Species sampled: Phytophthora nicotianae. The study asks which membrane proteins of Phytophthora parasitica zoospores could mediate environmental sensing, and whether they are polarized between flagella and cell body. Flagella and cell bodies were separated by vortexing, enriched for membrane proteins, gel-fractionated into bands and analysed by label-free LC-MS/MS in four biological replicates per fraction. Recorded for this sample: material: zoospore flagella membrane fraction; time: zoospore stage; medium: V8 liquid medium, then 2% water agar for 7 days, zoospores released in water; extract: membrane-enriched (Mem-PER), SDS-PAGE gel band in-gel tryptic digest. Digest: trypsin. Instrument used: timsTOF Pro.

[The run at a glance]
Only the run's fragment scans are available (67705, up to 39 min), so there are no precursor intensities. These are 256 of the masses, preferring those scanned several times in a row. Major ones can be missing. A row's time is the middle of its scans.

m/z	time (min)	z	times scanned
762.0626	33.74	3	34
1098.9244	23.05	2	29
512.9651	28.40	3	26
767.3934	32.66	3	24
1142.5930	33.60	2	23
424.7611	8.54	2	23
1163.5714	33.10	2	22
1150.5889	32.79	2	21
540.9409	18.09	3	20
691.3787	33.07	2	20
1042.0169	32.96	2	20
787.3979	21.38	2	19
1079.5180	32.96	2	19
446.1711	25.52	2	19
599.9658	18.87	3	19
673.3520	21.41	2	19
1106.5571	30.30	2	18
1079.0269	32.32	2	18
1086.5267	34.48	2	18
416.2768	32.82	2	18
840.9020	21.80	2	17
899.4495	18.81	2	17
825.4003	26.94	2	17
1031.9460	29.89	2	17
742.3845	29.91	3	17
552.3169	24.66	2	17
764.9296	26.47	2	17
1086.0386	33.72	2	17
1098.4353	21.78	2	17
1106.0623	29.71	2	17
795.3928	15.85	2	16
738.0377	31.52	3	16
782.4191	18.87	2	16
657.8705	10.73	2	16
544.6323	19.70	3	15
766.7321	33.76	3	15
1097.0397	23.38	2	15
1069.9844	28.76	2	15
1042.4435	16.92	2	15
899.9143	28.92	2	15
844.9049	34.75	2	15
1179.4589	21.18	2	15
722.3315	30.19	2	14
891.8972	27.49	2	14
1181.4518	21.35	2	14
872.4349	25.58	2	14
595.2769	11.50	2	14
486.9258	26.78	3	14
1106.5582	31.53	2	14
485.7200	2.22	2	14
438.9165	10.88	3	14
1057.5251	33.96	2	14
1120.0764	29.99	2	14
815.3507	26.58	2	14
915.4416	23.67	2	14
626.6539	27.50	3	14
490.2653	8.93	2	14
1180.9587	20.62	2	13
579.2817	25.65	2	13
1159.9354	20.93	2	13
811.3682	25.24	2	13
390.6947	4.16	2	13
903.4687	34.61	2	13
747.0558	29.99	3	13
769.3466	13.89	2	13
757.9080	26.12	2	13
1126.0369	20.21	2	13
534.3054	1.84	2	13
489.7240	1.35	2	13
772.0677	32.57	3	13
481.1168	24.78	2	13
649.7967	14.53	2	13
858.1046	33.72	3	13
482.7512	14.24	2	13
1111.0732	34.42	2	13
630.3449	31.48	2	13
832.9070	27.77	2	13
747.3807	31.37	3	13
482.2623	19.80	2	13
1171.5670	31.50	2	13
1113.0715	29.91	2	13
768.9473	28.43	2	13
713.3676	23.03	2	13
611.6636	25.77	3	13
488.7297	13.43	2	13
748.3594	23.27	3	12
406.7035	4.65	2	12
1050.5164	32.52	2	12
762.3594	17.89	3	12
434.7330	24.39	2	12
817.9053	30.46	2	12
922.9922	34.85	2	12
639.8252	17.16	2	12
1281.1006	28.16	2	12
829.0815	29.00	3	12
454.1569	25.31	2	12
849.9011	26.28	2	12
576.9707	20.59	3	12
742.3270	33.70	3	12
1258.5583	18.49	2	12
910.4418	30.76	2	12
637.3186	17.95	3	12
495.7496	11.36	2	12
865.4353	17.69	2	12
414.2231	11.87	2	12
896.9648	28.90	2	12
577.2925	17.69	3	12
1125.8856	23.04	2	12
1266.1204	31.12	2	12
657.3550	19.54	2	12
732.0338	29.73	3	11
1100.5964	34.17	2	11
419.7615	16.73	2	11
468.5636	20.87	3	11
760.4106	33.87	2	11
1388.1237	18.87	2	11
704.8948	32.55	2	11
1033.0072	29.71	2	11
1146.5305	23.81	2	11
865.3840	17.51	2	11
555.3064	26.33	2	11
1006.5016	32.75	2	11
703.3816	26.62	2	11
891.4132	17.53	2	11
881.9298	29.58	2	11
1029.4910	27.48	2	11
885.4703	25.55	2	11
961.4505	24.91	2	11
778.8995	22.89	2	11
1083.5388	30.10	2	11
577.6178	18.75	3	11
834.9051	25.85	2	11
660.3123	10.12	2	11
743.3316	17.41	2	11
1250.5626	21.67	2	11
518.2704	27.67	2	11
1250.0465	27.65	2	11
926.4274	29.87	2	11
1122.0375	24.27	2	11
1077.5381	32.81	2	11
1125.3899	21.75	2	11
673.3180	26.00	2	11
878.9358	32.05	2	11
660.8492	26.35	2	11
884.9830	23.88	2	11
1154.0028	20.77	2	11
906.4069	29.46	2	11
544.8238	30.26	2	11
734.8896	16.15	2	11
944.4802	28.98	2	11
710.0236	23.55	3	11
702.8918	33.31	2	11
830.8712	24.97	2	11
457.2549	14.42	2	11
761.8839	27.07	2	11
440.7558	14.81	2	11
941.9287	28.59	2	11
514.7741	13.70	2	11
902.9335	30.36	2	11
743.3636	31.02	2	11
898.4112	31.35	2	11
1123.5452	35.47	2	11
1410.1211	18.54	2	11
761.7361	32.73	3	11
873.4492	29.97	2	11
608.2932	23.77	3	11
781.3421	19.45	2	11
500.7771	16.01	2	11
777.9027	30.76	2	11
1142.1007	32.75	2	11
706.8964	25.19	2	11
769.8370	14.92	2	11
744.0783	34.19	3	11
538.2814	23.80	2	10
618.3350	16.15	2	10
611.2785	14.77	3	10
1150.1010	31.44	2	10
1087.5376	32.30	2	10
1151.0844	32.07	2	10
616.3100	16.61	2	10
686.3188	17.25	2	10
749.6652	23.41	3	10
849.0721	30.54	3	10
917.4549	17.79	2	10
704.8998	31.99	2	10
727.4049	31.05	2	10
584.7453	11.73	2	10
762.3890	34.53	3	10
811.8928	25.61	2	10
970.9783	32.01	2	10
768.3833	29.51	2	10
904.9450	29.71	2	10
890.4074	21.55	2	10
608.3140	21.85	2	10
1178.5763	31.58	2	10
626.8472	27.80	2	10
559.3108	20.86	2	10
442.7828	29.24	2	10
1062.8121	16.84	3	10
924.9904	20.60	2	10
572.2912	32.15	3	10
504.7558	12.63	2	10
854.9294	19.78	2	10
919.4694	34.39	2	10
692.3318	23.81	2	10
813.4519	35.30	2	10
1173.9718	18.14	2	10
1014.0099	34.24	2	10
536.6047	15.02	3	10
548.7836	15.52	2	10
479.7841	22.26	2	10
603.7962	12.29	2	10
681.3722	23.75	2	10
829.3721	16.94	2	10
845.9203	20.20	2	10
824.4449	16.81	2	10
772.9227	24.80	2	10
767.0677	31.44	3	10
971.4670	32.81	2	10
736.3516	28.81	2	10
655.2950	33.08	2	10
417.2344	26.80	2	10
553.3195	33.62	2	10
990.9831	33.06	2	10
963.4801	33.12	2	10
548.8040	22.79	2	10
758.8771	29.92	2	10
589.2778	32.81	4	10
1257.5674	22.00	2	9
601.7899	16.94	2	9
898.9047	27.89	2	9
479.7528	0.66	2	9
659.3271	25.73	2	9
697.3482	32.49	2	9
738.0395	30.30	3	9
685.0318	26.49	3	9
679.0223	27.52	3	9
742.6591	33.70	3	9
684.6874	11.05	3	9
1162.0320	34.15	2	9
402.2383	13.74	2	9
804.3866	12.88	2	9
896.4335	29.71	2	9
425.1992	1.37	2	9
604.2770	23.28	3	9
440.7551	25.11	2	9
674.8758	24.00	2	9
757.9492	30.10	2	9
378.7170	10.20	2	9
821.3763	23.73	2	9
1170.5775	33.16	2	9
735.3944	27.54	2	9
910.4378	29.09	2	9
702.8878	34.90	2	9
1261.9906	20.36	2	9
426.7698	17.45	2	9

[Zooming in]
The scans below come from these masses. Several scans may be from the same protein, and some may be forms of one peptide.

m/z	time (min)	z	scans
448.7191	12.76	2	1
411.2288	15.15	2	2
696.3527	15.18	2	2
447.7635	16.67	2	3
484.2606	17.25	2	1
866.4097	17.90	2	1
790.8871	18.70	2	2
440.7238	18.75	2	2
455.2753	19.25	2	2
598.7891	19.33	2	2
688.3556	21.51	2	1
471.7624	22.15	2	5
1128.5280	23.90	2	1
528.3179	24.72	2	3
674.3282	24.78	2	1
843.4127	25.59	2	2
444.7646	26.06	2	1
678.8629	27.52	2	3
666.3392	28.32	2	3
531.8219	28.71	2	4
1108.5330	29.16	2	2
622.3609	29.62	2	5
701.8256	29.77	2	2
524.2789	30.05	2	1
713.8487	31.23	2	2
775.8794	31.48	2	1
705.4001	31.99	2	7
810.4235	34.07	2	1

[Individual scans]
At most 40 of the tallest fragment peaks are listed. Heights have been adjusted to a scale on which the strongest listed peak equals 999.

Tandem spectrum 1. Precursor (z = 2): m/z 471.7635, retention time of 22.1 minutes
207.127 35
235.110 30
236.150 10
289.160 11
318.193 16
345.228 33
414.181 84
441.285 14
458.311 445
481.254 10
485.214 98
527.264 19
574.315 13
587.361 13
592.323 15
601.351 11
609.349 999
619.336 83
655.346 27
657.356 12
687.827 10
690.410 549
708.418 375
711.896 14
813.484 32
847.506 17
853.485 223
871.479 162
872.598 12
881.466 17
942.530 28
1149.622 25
Peak labels: none
Top candidate: unassigned

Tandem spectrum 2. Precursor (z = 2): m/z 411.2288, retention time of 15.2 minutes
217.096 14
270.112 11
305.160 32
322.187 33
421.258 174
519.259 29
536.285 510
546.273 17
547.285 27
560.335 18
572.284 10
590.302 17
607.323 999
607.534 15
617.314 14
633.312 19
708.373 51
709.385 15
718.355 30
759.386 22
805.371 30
Peak labels:
y(2) +FR	322.19
y(3) +V	421.26
y(4) +D	536.29
y(5) +A	607.32
y(6) +T	708.37
y(2)-NH3	305.16
y(4)-NH3	519.26
y(5)-NH3	590.30
Top candidate: LTADVFR (very strong, 99%)

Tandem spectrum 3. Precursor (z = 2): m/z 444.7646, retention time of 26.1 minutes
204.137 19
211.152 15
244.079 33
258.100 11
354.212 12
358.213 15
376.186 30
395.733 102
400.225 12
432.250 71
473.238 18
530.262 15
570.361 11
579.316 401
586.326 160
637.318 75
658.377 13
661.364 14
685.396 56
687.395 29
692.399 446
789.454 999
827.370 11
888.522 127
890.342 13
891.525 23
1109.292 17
Peak labels:
y(2) +GK	204.14
y(4) +ID	432.25
y(5) +F	579.32
y(6) +L	692.40
y(7) +P	789.45
b(5)	570.36
b(6) +D	685.40
precursor	888.52
int. PLF	358.21
int. FID	376.19
int. PLFID	586.33
Top candidate: VPLFIDGK (very strong, 99%)
Protein: methylmalonate-semialdehyde dehydrogenase (CoA acylating) (AM588_10007228, A0A0W8DNT8)

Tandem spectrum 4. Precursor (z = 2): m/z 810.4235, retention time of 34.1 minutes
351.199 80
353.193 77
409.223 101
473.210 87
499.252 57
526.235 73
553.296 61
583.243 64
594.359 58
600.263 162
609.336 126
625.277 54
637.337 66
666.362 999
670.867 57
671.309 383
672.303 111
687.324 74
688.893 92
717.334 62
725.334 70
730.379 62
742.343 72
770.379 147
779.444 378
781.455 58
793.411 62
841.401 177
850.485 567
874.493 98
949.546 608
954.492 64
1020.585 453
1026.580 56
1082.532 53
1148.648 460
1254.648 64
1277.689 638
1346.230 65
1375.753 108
Peak labels:
y(3) +SFR	409.22
y(5) +SL	609.34
y(6) +G	666.36
y(7) +L	779.44
y(8) +A	850.49
y(9) +V	949.55
y(10) +A	1020.59
y(11) +Q	1148.65
y(12) +E	1277.69
y(13)++ +V	688.89
b(5)	600.26
b(6) +A	671.31
b(7) +V	770.38
b(8) +A	841.40
b(9) +L	954.49
b(5)-NH3	583.24
Top candidate: DQVEQAVALGSLSFR (very strong, 99%)
Protein: 5'-nucleotidase (AM587_10014918, A0A0W8C3L3)

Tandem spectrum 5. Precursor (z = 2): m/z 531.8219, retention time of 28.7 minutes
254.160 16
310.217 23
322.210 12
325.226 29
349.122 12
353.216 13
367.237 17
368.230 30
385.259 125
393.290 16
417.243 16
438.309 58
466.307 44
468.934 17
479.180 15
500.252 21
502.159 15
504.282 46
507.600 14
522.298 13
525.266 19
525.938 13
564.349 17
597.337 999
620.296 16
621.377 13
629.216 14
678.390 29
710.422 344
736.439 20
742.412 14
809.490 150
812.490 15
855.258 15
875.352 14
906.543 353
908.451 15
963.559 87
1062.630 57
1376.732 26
Peak labels:
y(3) +PIR	385.26
y(5) +PD	597.34
y(6) +L	710.42
y(7) +V	809.49
y(8) +P	906.54
y(9) +G	963.56
b(4)	353.22
b(5) +L	466.31
b(7) +PD	678.39
y(3)-NH3	368.23
a(4)	325.23
a(5)	438.31
precursor	1062.63
int. GPVL	367.24
Top candidate: VGPVLPDPIR (very strong, 99%)
Protein: Uroporphyrinogen decarboxylase (L915_04035, W2HBP0)

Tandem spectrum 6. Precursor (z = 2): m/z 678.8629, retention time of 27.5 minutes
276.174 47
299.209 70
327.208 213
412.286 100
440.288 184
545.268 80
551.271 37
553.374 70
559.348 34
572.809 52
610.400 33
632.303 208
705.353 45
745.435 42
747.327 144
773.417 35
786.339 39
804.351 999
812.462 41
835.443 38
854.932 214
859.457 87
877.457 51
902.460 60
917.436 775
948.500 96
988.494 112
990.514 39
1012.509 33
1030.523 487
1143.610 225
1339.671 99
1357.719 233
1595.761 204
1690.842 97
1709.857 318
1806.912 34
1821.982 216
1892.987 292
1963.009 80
Peak labels:
y(5)	545.27
y(6) +S	632.30
y(7) +D	747.33
y(8) +G	804.35
y(9) +L	917.44
y(10) +L	1030.52
y(11) +L	1143.61
b(3) +NVL	327.21
b(4) +L	440.29
b(5) +L	553.37
b(6) +G	610.40
b(8) +DS	812.46
y(8)-H2O	786.34
y(10)-H2O	1012.51
a(3)	299.21
Top candidate: NVLLLGDSPGDTR (very strong, 99%)
Protein: 5'-nucleotidase (AM587_10014918, A0A0W8C3L3)
Probably mixed in: AAAILGEHNAVEDANLDLAK, charge 3, m/z 679.02; its peaks: y(5) 559.35, y(8) 859.46, b(9) 877.46, b(10) 948.50, y(9) 988.49, y(18) 1892.99

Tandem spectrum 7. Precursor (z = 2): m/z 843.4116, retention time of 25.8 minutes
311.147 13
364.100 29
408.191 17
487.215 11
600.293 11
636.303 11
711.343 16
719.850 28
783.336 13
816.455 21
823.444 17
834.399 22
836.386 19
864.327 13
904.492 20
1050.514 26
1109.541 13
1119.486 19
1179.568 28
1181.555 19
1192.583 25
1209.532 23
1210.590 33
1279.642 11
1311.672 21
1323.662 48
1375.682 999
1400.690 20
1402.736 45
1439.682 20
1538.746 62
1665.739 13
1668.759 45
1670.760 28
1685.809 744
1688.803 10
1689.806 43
Peak labels:
y(8)	816.46
y(10) +M[Oxidation]S	1050.51
y(11) +E	1179.57
y(13) +PV	1375.68
y(14) +Y	1538.75
b(3) +FYP	408.19
b(5) +VE	636.30
b(6) +M[Oxidation]	783.34
b(10)	1181.56
y(13)-CH4SO	1311.67
precursor-H2O++	834.40
precursor	1685.81
Top candidate: FYPVEM[Oxidation]SPTLSAAEK (very strong, 99%)
Protein: 5'-nucleotidase (AM587_10014918, A0A0W8C3L3)

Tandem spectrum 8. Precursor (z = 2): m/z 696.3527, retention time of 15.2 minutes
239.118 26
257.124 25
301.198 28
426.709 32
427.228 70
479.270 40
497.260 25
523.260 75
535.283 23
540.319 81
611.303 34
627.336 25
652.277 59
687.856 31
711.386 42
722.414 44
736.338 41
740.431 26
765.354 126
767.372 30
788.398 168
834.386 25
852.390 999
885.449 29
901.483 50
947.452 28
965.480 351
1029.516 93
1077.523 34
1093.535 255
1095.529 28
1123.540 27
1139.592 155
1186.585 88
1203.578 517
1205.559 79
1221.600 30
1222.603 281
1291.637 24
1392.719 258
Peak labels:
y(5)	652.28
y(6) +L	765.35
y(7) +S	852.39
y(8) +I	965.48
y(9) +Q	1093.54
y(10) +Q	1221.60
y(10)++	611.30
b(4)	427.23
b(5) +I	540.32
b(6) +S	627.34
b(7) +L	740.43
y(7)-CH4SO	788.40
y(7)-H2O	834.39
y(8)-CH4SO	901.48
y(8)-H2O	947.45
y(10)-H2O	1203.58
b(7)-H2O	722.41
int. QQ	257.12
Top candidate: AVQQISLEM[Oxidation]NSR (very strong, 99%)
Protein: Uroporphyrinogen decarboxylase (L915_04035, W2HBP0)

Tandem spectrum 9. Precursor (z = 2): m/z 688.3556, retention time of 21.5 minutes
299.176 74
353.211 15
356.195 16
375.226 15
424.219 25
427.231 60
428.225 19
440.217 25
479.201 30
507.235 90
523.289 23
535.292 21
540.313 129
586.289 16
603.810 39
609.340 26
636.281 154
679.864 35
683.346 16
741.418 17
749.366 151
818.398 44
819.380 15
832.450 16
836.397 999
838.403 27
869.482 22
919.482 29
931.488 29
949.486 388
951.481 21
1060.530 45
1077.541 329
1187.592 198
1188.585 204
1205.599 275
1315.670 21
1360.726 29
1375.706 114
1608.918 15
Compared with scan 8, this peptide measures about 15.99 Da lighter. Shared peaks include scan 8's b(4) and b(5). Shifted by that mass: scan 8's y(5) to 636.28, y(6) to 749.37, y(7) to 836.40, y(8) to 949.49, y(9) to 1077.54.
Peak labels:
y(4)	507.24
y(5) +E	636.28
y(6) +L	749.37
y(7) +S	836.40
y(8) +I	949.49
y(9) +Q	1077.54
y(10) +Q	1205.60
b(3) +AVQ	299.18
b(4) +Q	427.23
b(5) +I	540.31
b(8) +SLE	869.48
y(7)-H2O	818.40
y(7)-NH3	819.38
y(9)-NH3	1060.53
y(10)-H2O	1187.59
y(10)-NH3	1188.59
b(5)-NH3	523.29
b(6)-H2O	609.34
precursor	1375.71
int. VQQ	356.20
Top candidate: AVQQISLEMNSR (very strong, 99%)
Protein: Uroporphyrinogen decarboxylase (L915_04035, W2HBP0)

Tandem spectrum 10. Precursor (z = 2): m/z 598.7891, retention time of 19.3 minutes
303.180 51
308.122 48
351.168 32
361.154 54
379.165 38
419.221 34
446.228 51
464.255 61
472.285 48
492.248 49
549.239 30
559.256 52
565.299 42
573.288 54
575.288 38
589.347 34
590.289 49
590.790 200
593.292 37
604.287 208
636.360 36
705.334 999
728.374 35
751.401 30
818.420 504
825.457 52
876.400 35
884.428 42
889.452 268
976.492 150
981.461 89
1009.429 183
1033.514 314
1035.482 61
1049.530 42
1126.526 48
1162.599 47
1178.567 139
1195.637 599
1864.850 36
Peak labels:
y(2) +QR	303.18
y(4) +WD	604.29
y(5) +T	705.33
y(6) +I	818.42
y(7) +A	889.45
y(8) +S	976.49
y(9) +G	1033.51
b(3) +YGS	308.12
b(4) +A	379.17
b(5) +I	492.25
b(6) +T	593.29
b(4)-H2O	361.15
b(6)-H2O	575.29
b(8)-H2O	876.40
a(4)	351.17
a(5)	464.26
a(6)	565.30
Top candidate: YGSAITWDQR (very strong, 99%)
Protein: EamA domain-containing protein (L914_11822, W2GKA6)

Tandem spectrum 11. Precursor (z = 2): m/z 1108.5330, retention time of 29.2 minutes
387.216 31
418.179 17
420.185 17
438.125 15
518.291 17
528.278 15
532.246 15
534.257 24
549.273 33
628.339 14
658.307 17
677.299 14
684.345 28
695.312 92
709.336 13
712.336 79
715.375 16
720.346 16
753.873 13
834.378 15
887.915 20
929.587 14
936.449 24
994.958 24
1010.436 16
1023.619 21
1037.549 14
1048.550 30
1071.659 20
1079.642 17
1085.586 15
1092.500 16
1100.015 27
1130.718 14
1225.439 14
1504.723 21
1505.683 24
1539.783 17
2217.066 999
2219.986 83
Peak labels: none
Top candidate: not identified

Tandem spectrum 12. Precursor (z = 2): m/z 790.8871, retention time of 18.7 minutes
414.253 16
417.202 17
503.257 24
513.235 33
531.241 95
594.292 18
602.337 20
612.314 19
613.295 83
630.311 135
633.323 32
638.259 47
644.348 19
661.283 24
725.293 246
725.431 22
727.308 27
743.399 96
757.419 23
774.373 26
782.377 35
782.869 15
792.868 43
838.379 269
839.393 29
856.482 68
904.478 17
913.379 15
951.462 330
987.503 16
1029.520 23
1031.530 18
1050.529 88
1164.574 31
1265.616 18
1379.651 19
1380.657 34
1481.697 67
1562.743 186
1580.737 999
Peak labels:
y(5)	638.26
y(6) +S	725.29
y(7) +L	838.38
y(8) +I	951.46
y(9) +V	1050.53
y(10) +N	1164.57
y(11) +T	1265.62
y(11)++	633.32
y(12) +D	1380.66
y(13) +T	1481.70
b(4)	417.20
b(5) +N	531.24
b(6) +V	630.31
b(7) +I	743.40
b(8) +L	856.48
y(7)-CH4SO	774.37
b(5)-H2O	513.24
b(6)-NH3	613.30
precursor-NH3++	782.38
Top candidate: VTDTNVILSM[Oxidation]DNSR (very strong, 99%)

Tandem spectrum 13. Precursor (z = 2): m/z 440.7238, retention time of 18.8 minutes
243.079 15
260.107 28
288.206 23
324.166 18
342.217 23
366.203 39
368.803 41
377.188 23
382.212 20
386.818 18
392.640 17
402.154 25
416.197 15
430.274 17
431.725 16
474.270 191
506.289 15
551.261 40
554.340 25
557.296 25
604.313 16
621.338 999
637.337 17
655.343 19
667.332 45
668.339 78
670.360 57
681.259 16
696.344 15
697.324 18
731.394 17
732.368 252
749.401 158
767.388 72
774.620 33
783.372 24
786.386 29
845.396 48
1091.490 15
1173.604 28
Peak labels:
y(2) +IR	288.21
y(4) +GE	474.27
y(5) +F	621.34
y(6) +Q	749.40
b(2) +MQ	260.11
y(5)-NH3	604.31
y(6)-H2O	731.39
y(6)-NH3	732.37
y(6)-H2O++	366.20
b(2)-NH3	243.08
precursor-H2O++	431.73
Top candidate: MQFGEIR (very strong, 99%)
Protein: DUF4149 domain-containing protein (L915_07981, W2GX95)

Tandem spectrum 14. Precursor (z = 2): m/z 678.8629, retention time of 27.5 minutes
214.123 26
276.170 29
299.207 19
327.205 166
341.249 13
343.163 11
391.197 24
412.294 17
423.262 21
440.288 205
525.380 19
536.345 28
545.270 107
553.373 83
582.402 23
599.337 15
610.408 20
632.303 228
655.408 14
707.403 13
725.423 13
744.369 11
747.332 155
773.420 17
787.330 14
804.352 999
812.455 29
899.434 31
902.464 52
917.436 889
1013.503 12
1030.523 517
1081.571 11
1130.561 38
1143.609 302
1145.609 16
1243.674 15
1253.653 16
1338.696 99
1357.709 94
The same precursor as scan 6 and at about the same time. Recurring here: scan 6's b(8), y(5), y(6), y(7), y(8), y(9), y(10) and y(11).
Peak labels:
y(2) +TR	276.17
y(3) +D	391.20
y(5) +PG	545.27
y(6) +S	632.30
y(7) +D	747.33
y(8) +G	804.35
y(9) +L	917.44
y(10) +L	1030.52
y(11) +L	1143.61
b(3) +NVL	327.21
b(4) +L	440.29
b(5) +L	553.37
b(7) +GD	725.42
b(8) +S	812.46
y(8)-NH3	787.33
y(9)-H2O	899.43
y(10)-NH3	1013.50
b(4)-NH3	423.26
b(5)-NH3	536.35
a(3)	299.21
a(4)	412.29
a(5)	525.38
Top candidate: NVLLLGDSPGDTR (very strong, 99%)
Protein: 5'-nucleotidase (AM587_10014918, A0A0W8C3L3)

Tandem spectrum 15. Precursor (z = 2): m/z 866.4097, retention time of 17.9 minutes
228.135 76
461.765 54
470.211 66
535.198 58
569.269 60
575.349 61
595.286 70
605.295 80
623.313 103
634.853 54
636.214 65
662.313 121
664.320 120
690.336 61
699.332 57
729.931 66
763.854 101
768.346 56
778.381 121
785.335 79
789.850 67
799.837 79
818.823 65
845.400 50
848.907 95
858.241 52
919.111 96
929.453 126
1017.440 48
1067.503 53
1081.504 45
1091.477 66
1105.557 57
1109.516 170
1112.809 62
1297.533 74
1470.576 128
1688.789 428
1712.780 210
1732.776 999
Peak labels: none
Top candidate: no reliable match

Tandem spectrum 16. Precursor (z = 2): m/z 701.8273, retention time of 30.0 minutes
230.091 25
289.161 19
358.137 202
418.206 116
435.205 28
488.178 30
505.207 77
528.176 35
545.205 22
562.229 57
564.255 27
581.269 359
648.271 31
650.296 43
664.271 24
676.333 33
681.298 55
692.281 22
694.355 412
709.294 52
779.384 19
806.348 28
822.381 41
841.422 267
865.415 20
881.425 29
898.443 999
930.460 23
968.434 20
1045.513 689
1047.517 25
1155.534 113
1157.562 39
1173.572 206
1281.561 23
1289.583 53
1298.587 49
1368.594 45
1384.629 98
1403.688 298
Peak labels:
y(2) +NR	289.16
y(3) +E	418.21
y(4) +Y	581.27
y(5) +L	694.36
y(6) +F	841.42
y(7) +G	898.44
y(8) +F	1045.51
y(9) +Q	1173.57
b(3) +NDQ	358.14
b(4) +F	505.21
b(5) +G	562.23
b(6) +F	709.29
b(7) +L	822.38
y(7)-NH3	881.43
b(4)-NH3	488.18
b(5)-NH3	545.21
a(6)	681.30
Top candidate: NDQFGFLYENR (very strong, 99%)
Protein: Histone-binding protein (AM587_10013844, W2GPY7)

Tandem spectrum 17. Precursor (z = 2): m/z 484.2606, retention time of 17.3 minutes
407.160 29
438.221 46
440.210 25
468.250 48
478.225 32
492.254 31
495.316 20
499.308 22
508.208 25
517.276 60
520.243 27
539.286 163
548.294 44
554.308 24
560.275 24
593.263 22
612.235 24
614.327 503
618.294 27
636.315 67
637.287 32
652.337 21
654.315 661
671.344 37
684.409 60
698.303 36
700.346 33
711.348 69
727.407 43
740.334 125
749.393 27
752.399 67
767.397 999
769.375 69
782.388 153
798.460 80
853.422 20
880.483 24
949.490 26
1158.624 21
Peak labels:
y(4)	468.25
y(5) +A	539.29
y(6) +D	654.32
y(7) +I	767.40
y(8) +L	880.48
y(6)-NH3	637.29
y(7)-H2O	749.39
int. DAGY	407.16
Top candidate: SLIDAGYTK (strong, 95%)
Protein: Uncharacterized protein (L914_03448, W2JJX1)

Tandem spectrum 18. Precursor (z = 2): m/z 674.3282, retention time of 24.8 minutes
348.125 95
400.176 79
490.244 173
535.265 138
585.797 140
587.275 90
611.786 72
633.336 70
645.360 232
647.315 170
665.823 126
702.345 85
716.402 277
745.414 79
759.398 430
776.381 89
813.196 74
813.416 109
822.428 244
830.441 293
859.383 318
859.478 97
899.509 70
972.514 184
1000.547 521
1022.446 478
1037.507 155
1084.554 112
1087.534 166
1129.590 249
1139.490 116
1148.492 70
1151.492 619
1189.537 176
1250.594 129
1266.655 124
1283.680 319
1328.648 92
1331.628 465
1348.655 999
Peak labels:
y(5)	645.36
y(6) +A	716.40
y(7) +N	830.44
y(9) +GL	1000.55
y(10) +E	1129.59
b(3) +M[Oxidation]AE	348.13
y(7)-NH3	813.42
precursor-NH3++	665.82
Top candidate: M[Oxidation]AEGLNADEIIR (strong, 90%)
Protein: 5'-nucleotidase (AM587_10014918, A0A0W8C3L3)

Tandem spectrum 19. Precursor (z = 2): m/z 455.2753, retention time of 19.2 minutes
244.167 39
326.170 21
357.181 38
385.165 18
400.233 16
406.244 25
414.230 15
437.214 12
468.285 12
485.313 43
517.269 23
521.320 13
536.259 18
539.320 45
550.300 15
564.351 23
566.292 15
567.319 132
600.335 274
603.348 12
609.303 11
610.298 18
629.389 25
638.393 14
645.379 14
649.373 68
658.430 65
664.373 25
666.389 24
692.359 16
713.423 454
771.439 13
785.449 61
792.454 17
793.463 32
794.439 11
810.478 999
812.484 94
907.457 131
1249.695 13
Peak labels:
y(2) +PK	244.17
y(4) +QL	485.31
y(5) +D	600.34
y(6) +L	713.42
y(7) +P	810.48
b(6)	666.39
y(4)-NH3	468.29
y(7)-NH3	793.46
a(6)	638.39
int. LDQ	357.18
int. PLDQL	567.32
int. PLDQLP	664.37
Top candidate: VPLDQLPK (very strong, 99%)
Protein: Uroporphyrinogen decarboxylase (L915_04035, W2HBP0)

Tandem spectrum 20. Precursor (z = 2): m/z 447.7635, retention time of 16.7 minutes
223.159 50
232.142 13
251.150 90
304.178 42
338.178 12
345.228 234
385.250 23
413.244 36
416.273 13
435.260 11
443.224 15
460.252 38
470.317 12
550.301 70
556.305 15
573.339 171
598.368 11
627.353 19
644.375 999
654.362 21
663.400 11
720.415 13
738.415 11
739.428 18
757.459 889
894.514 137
Peak labels:
y(2) +GR	232.14
y(3) +L	345.23
y(4) +D	460.25
y(5) +L	573.34
y(6) +A	644.38
y(7) +L	757.46
b(2) +HL	251.15
b(5) +ALD	550.30
b(7) +LG	720.42
y(4)-NH3	443.22
y(5)-NH3	556.31
y(6)-NH3	627.35
b(3)-H2O	304.18
a(2)	223.16
precursor	894.51
int. LALD	413.24
Top candidate: HLALDLGR (very strong, 99%)
Protein: DUF4149 domain-containing protein (L915_07981, W2GX95)

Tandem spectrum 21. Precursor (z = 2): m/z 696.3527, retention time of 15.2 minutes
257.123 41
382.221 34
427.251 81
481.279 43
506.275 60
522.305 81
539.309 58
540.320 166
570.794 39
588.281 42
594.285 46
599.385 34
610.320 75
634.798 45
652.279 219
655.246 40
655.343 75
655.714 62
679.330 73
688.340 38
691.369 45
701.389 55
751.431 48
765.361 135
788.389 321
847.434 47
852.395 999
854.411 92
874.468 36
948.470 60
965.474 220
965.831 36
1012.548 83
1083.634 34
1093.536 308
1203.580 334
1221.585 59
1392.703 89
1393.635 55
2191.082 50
Same precursor as scan 8 and at about the same time. The peaks in common include that scan's b(5), y(5), y(6), y(7), y(8), y(9) and y(10).
Peak labels:
y(5)	652.28
y(6) +L	765.36
y(7) +S	852.40
y(8) +I	965.47
y(9) +Q	1093.54
y(10) +Q	1221.59
b(5)	540.32
y(5)-CH4SO	588.28
y(8)-NH3	948.47
y(10)-H2O	1203.58
b(5)-H2O	522.31
b(6)-NH3	610.32
Top candidate: AVQQISLEM[Oxidation]NSR (very strong, 99%)
Protein: Uroporphyrinogen decarboxylase (L915_04035, W2HBP0)

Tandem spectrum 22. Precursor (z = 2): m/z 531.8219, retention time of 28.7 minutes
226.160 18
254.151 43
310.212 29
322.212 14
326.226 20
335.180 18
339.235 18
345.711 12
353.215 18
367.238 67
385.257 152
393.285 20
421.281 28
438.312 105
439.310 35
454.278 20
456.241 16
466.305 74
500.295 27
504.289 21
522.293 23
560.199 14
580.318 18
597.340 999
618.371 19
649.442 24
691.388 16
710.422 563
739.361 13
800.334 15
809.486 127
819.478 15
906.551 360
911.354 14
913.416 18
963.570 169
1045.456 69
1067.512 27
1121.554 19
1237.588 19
The same precursor as scan 5 and at about the same time. The peaks in common include that scan's b(4), b(5), y(3), y(5), y(6), y(7), y(8) and y(9).
Peak labels:
y(3) +PIR	385.26
y(5) +PD	597.34
y(6) +L	710.42
y(7) +V	809.49
y(8) +P	906.55
y(9) +G	963.57
b(3) +VGP	254.15
b(4) +V	353.22
b(5) +L	466.31
y(5)-NH3	580.32
a(5)	438.31
int. PVL	310.21
int. GPVL	367.24
int. PVLPD	522.29
Top candidate: VGPVLPDPIR (very strong, 99%)
Protein: Uroporphyrinogen decarboxylase (L915_04035, W2HBP0)

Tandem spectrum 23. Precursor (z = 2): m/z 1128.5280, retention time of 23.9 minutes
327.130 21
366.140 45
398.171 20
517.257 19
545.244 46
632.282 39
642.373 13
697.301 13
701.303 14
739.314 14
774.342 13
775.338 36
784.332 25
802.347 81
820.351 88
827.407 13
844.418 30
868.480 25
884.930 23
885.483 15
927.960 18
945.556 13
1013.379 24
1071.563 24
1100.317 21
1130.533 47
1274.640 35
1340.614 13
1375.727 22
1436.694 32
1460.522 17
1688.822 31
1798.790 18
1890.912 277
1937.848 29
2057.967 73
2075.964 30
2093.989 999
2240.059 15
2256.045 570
Peak labels: none
Top candidate: no peptide assigned

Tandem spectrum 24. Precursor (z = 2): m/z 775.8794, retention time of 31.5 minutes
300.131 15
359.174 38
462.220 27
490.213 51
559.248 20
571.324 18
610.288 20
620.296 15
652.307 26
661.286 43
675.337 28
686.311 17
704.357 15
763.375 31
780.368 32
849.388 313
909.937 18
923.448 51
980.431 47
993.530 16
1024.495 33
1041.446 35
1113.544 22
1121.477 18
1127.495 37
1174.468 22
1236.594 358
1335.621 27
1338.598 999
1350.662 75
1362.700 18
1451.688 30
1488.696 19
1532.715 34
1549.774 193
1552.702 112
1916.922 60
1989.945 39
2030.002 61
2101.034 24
Peak labels:
y(7)	923.45
y(7)++	462.22
y(8) +T	1024.50
y(10) +PD	1236.59
y(11)++ +I	675.34
y(10)-NH3++	610.29
Top candidate: AEIPDTPIVC[Carbamidomethyl]FC[Carbamidomethyl]K isolated at M+1 (weak, 60%)
Protein: Uroporphyrinogen decarboxylase (L915_04035, W2HBP0), if the peptide is right

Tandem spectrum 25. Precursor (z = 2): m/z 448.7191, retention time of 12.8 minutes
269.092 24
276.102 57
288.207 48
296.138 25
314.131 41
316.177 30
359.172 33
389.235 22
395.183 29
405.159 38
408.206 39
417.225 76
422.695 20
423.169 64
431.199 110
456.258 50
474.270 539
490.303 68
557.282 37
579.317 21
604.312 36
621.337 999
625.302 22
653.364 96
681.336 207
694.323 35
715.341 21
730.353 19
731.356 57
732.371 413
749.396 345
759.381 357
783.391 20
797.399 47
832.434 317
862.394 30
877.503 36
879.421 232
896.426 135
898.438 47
Against scan 13, this peptide measures about 15.99 Da heavier. Recurring here: scan 13's y(2), y(4), y(5) and y(6). Moved by the same mass: that scan's b(2) to 276.10.
Peak labels:
y(2) +IR	288.21
y(4) +GE	474.27
y(5) +F	621.34
y(6) +Q	749.40
b(2) +M[Oxidation]Q	276.10
b(3) +F	423.17
y(4)-H2O	456.26
y(5)-NH3	604.31
y(6)-NH3	732.37
b(3)-CH4SO	359.17
b(3)-H2O	405.16
precursor	896.43
Top candidate: M[Oxidation]QFGEIR (strong, 95%)
Protein: DUF4149 domain-containing protein (L915_07981, W2GX95)

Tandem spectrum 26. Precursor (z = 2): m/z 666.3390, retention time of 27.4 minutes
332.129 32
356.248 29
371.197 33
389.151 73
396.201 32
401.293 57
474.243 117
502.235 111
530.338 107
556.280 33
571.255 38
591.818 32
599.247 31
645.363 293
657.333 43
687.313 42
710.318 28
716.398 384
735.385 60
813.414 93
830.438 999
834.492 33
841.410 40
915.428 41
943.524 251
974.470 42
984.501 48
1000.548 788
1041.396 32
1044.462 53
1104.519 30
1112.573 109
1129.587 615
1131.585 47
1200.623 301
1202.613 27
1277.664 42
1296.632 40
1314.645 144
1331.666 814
Against scan 18, this peptide measures about 15.98 Da lighter. Shared peaks include that scan's y(5), y(6), y(7), y(9) and y(10).
Peak labels:
y(3) +IIR	401.29
y(4) +E	530.34
y(5) +D	645.36
y(6) +A	716.40
y(7) +N	830.44
y(8) +L	943.52
y(9) +G	1000.55
y(10) +E	1129.59
y(11) +A	1200.62
b(3) +MAE	332.13
b(4) +G	389.15
b(5) +L	502.24
b(7) +NA	687.31
b(10) +DEI	1044.46
y(7)-NH3	813.41
y(10)-NH3	1112.57
y(11)-H2O++	591.82
b(6)-NH3	599.25
a(5)	474.24
precursor-H2O++	657.33
precursor	1331.67
int. AEGL	371.20
Top candidate: MAEGLNADEIIR (very strong, 99%)
Protein: 5'-nucleotidase (AM587_10014918, A0A0W8C3L3)

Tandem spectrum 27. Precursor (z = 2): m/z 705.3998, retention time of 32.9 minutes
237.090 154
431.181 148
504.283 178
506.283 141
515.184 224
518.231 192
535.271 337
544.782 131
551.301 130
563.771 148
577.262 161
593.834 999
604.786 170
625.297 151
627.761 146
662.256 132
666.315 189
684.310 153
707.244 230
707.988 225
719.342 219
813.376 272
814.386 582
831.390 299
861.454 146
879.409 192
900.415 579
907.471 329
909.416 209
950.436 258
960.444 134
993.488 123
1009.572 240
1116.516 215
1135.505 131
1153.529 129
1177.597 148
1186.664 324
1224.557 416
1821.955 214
Peak labels: none
Top candidate: unassigned

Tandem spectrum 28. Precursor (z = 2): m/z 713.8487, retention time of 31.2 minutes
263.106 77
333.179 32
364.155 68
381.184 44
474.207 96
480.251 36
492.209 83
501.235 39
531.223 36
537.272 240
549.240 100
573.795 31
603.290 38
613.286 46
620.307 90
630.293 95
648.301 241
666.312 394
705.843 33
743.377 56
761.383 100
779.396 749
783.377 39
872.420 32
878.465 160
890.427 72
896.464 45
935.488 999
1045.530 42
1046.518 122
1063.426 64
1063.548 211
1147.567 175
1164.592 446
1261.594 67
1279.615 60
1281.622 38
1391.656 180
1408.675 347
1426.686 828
Peak labels:
y(3) +EGK	333.18
y(4) +F	480.25
y(5) +G	537.27
y(6) +E	666.31
y(7) +I	779.40
y(8) +V	878.47
y(9) +G	935.49
y(10) +Q	1063.55
y(11) +T	1164.59
y(12) +D	1279.62
b(2) +FD	263.11
b(3) +T	364.16
b(4) +Q	492.21
b(5) +G	549.24
b(6) +V	648.30
b(7) +I	761.38
b(8) +E	890.43
y(10)-H2O	1045.53
y(10)-NH3	1046.52
y(11)-NH3	1147.57
y(11)-H2O++	573.80
y(12)-H2O	1261.59
b(4)-H2O	474.21
b(5)-H2O	531.22
b(6)-H2O	630.29
b(7)-H2O	743.38
b(8)-H2O	872.42
a(6)	620.31
precursor	1426.69
Top candidate: FDTQGVIEGFEGK (very strong, 99%)
Protein: 5'-nucleotidase (AM587_10014918, A0A0W8C3L3)

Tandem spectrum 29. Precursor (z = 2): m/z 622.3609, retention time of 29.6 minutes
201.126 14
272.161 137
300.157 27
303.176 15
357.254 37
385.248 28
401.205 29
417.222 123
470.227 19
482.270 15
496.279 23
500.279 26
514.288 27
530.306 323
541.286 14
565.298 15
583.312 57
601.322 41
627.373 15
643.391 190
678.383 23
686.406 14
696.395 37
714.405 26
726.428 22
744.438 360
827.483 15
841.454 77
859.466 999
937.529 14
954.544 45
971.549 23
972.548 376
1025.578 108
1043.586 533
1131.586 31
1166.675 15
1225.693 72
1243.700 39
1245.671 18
Peak labels: none
Top candidate: no confident match

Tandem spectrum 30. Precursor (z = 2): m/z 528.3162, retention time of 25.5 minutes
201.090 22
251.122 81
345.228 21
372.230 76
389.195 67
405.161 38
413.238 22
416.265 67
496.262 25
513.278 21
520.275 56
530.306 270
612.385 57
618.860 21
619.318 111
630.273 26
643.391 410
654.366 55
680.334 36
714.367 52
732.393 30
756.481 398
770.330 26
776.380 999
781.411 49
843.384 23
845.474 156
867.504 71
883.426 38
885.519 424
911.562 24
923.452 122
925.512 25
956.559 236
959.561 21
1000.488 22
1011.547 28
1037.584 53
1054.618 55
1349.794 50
Peak labels:
y(3) +GLR	345.23
y(4) +A	416.27
y(5) +N	530.31
y(6) +L	643.39
y(7) +L	756.48
y(8) +E	885.52
y(9) +A	956.56
b(4)	413.24
y(5)-NH3	513.28
y(8)-H2O	867.50
int. AE	201.09
Top candidate: VAELLNAGLR (very strong, 99%)
Protein: Carboxypeptidase (L914_09875, W2N8D4)

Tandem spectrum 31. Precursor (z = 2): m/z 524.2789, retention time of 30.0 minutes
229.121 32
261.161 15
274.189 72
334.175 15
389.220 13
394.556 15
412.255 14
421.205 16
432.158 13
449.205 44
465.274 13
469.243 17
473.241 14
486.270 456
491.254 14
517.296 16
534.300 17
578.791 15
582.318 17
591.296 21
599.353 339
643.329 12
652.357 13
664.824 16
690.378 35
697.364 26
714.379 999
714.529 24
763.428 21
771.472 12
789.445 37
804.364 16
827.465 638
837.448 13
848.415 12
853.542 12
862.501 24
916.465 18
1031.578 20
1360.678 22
Peak labels:
y(2) +VR	274.19
y(3) +D	389.22
y(4) +P	486.27
y(5) +L	599.35
y(6) +D	714.38
y(7) +L	827.47
b(3) +GYL	334.18
b(4) +D	449.21
y(4)-NH3	469.24
y(6)-NH3	697.36
int. LD	229.12
Top candidate: GYLDLPDVR (very strong, 99%)
Protein: Carboxypeptidase (L914_09875, W2N8D4)

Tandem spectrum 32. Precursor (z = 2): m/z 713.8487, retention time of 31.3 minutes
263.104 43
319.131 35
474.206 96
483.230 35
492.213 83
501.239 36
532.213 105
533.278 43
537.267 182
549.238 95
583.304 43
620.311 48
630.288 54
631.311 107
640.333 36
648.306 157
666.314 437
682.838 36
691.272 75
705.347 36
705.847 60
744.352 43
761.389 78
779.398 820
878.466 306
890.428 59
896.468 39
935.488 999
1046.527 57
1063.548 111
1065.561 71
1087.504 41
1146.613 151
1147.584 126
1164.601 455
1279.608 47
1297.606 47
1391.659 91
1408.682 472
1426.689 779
The same precursor as scan 28 and at about the same time. Recurring here: that scan's y(5), y(6), y(7), y(8), y(9), y(10), y(11) and y(12).
Peak labels:
y(5)	537.27
y(6) +E	666.31
y(7) +I	779.40
y(8) +V	878.47
y(9) +G	935.49
y(10) +Q	1063.55
y(11) +T	1164.60
y(12) +D	1279.61
b(2) +FD	263.10
b(4) +TQ	492.21
b(5) +G	549.24
b(6) +V	648.31
b(7) +I	761.39
b(8) +E	890.43
y(10)-NH3	1046.53
y(11)-NH3	1147.58
y(12)-H2O++	631.31
b(4)-H2O	474.21
b(5)-NH3	532.21
b(6)-H2O	630.29
b(7)-NH3	744.35
a(6)	620.31
precursor-NH3++	705.35
precursor	1426.69
precursor-NH3++ 13C	705.85
Top candidate: FDTQGVIEGFEGK (very strong, 99%)
Protein: 5'-nucleotidase (AM587_10014918, A0A0W8C3L3)

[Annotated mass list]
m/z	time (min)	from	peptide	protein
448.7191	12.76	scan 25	M[Oxidation]QFGEIR	DUF4149 domain-containing protein (W2GX95)
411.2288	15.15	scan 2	LTADVFR	-
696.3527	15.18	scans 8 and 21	AVQQISLEM[Oxidation]NSR	Uroporphyrinogen decarboxylase (W2HBP0)
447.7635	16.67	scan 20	HLALDLGR	DUF4149 domain-containing protein (W2GX95)
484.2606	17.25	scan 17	SLIDAGYTK	Uncharacterized protein (W2JJX1)
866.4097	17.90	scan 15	no label	-
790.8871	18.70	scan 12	VTDTNVILSM[Oxidation]DNSR	-
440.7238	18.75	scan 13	MQFGEIR	DUF4149 domain-containing protein (W2GX95)
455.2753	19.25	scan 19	VPLDQLPK	Uroporphyrinogen decarboxylase (W2HBP0)
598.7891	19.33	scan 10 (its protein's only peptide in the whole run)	YGSAITWDQR	EamA domain-containing protein (W2GKA6) (rests on one peptide)
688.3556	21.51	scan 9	AVQQISLEMNSR	Uroporphyrinogen decarboxylase (W2HBP0)
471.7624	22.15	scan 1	no label	-
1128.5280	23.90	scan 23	no label	-
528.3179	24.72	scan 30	VAELLNAGLR	Carboxypeptidase (W2N8D4)
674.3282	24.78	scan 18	M[Oxidation]AEGLNADEIIR	5'-nucleotidase (A0A0W8C3L3)
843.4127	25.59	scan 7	FYPVEM[Oxidation]SPTLSAAEK	5'-nucleotidase (A0A0W8C3L3)
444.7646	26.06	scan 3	VPLFIDGK	methylmalonate-semialdehyde dehydrogenase (CoA acylating) (A0A0W8DNT8)
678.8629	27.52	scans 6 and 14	NVLLLGDSPGDTR	5'-nucleotidase (A0A0W8C3L3)
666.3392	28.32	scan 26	MAEGLNADEIIR	5'-nucleotidase (A0A0W8C3L3)
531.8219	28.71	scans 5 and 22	VGPVLPDPIR	Uroporphyrinogen decarboxylase (W2HBP0)
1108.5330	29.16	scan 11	no label	-
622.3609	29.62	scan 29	no label	-
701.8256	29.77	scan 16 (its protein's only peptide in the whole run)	NDQFGFLYENR	Histone-binding protein (W2GPY7) (rests on one peptide)
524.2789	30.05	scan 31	GYLDLPDVR	Carboxypeptidase (W2N8D4)
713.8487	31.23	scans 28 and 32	FDTQGVIEGFEGK	5'-nucleotidase (A0A0W8C3L3)
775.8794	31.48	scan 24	AEIPDTPIVC[Carbamidomethyl]FC[Carbamidomethyl]K isolated at M+1 (uncertain)	Uroporphyrinogen decarboxylase (W2HBP0), if the peptide is right
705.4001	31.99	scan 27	no label	-
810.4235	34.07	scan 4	DQVEQAVALGSLSFR	5'-nucleotidase (A0A0W8C3L3)

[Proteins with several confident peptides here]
- Scans 4, 6, 7, 14, 18, 26, 28 and 32: 5 peptides of 5'-nucleotidase (AM587_10014918, A0A0W8C3L3). These scans cover residues 136-150, 173-187, 254-266 and 294-318 of its 366 residues.
- Scans 5, 8, 9, 19, 21 and 22: 3 peptides of Uroporphyrinogen decarboxylase (L915_04035, W2HBP0). These scans cover residues 50-57, 149-158 and 397-408 of its 408 residues. Scan 24 may belong here too.
- Scans 13, 20 and 25: 2 peptides of DUF4149 domain-containing protein (L915_07981, W2GX95). These scans cover residues 103-110 and 189-195 of its 236 residues.
- Scans 30 and 31: 2 peptides of Carboxypeptidase (L914_09875, W2N8D4). These scans cover residues 309-317 and 356-365 of its 456 residues.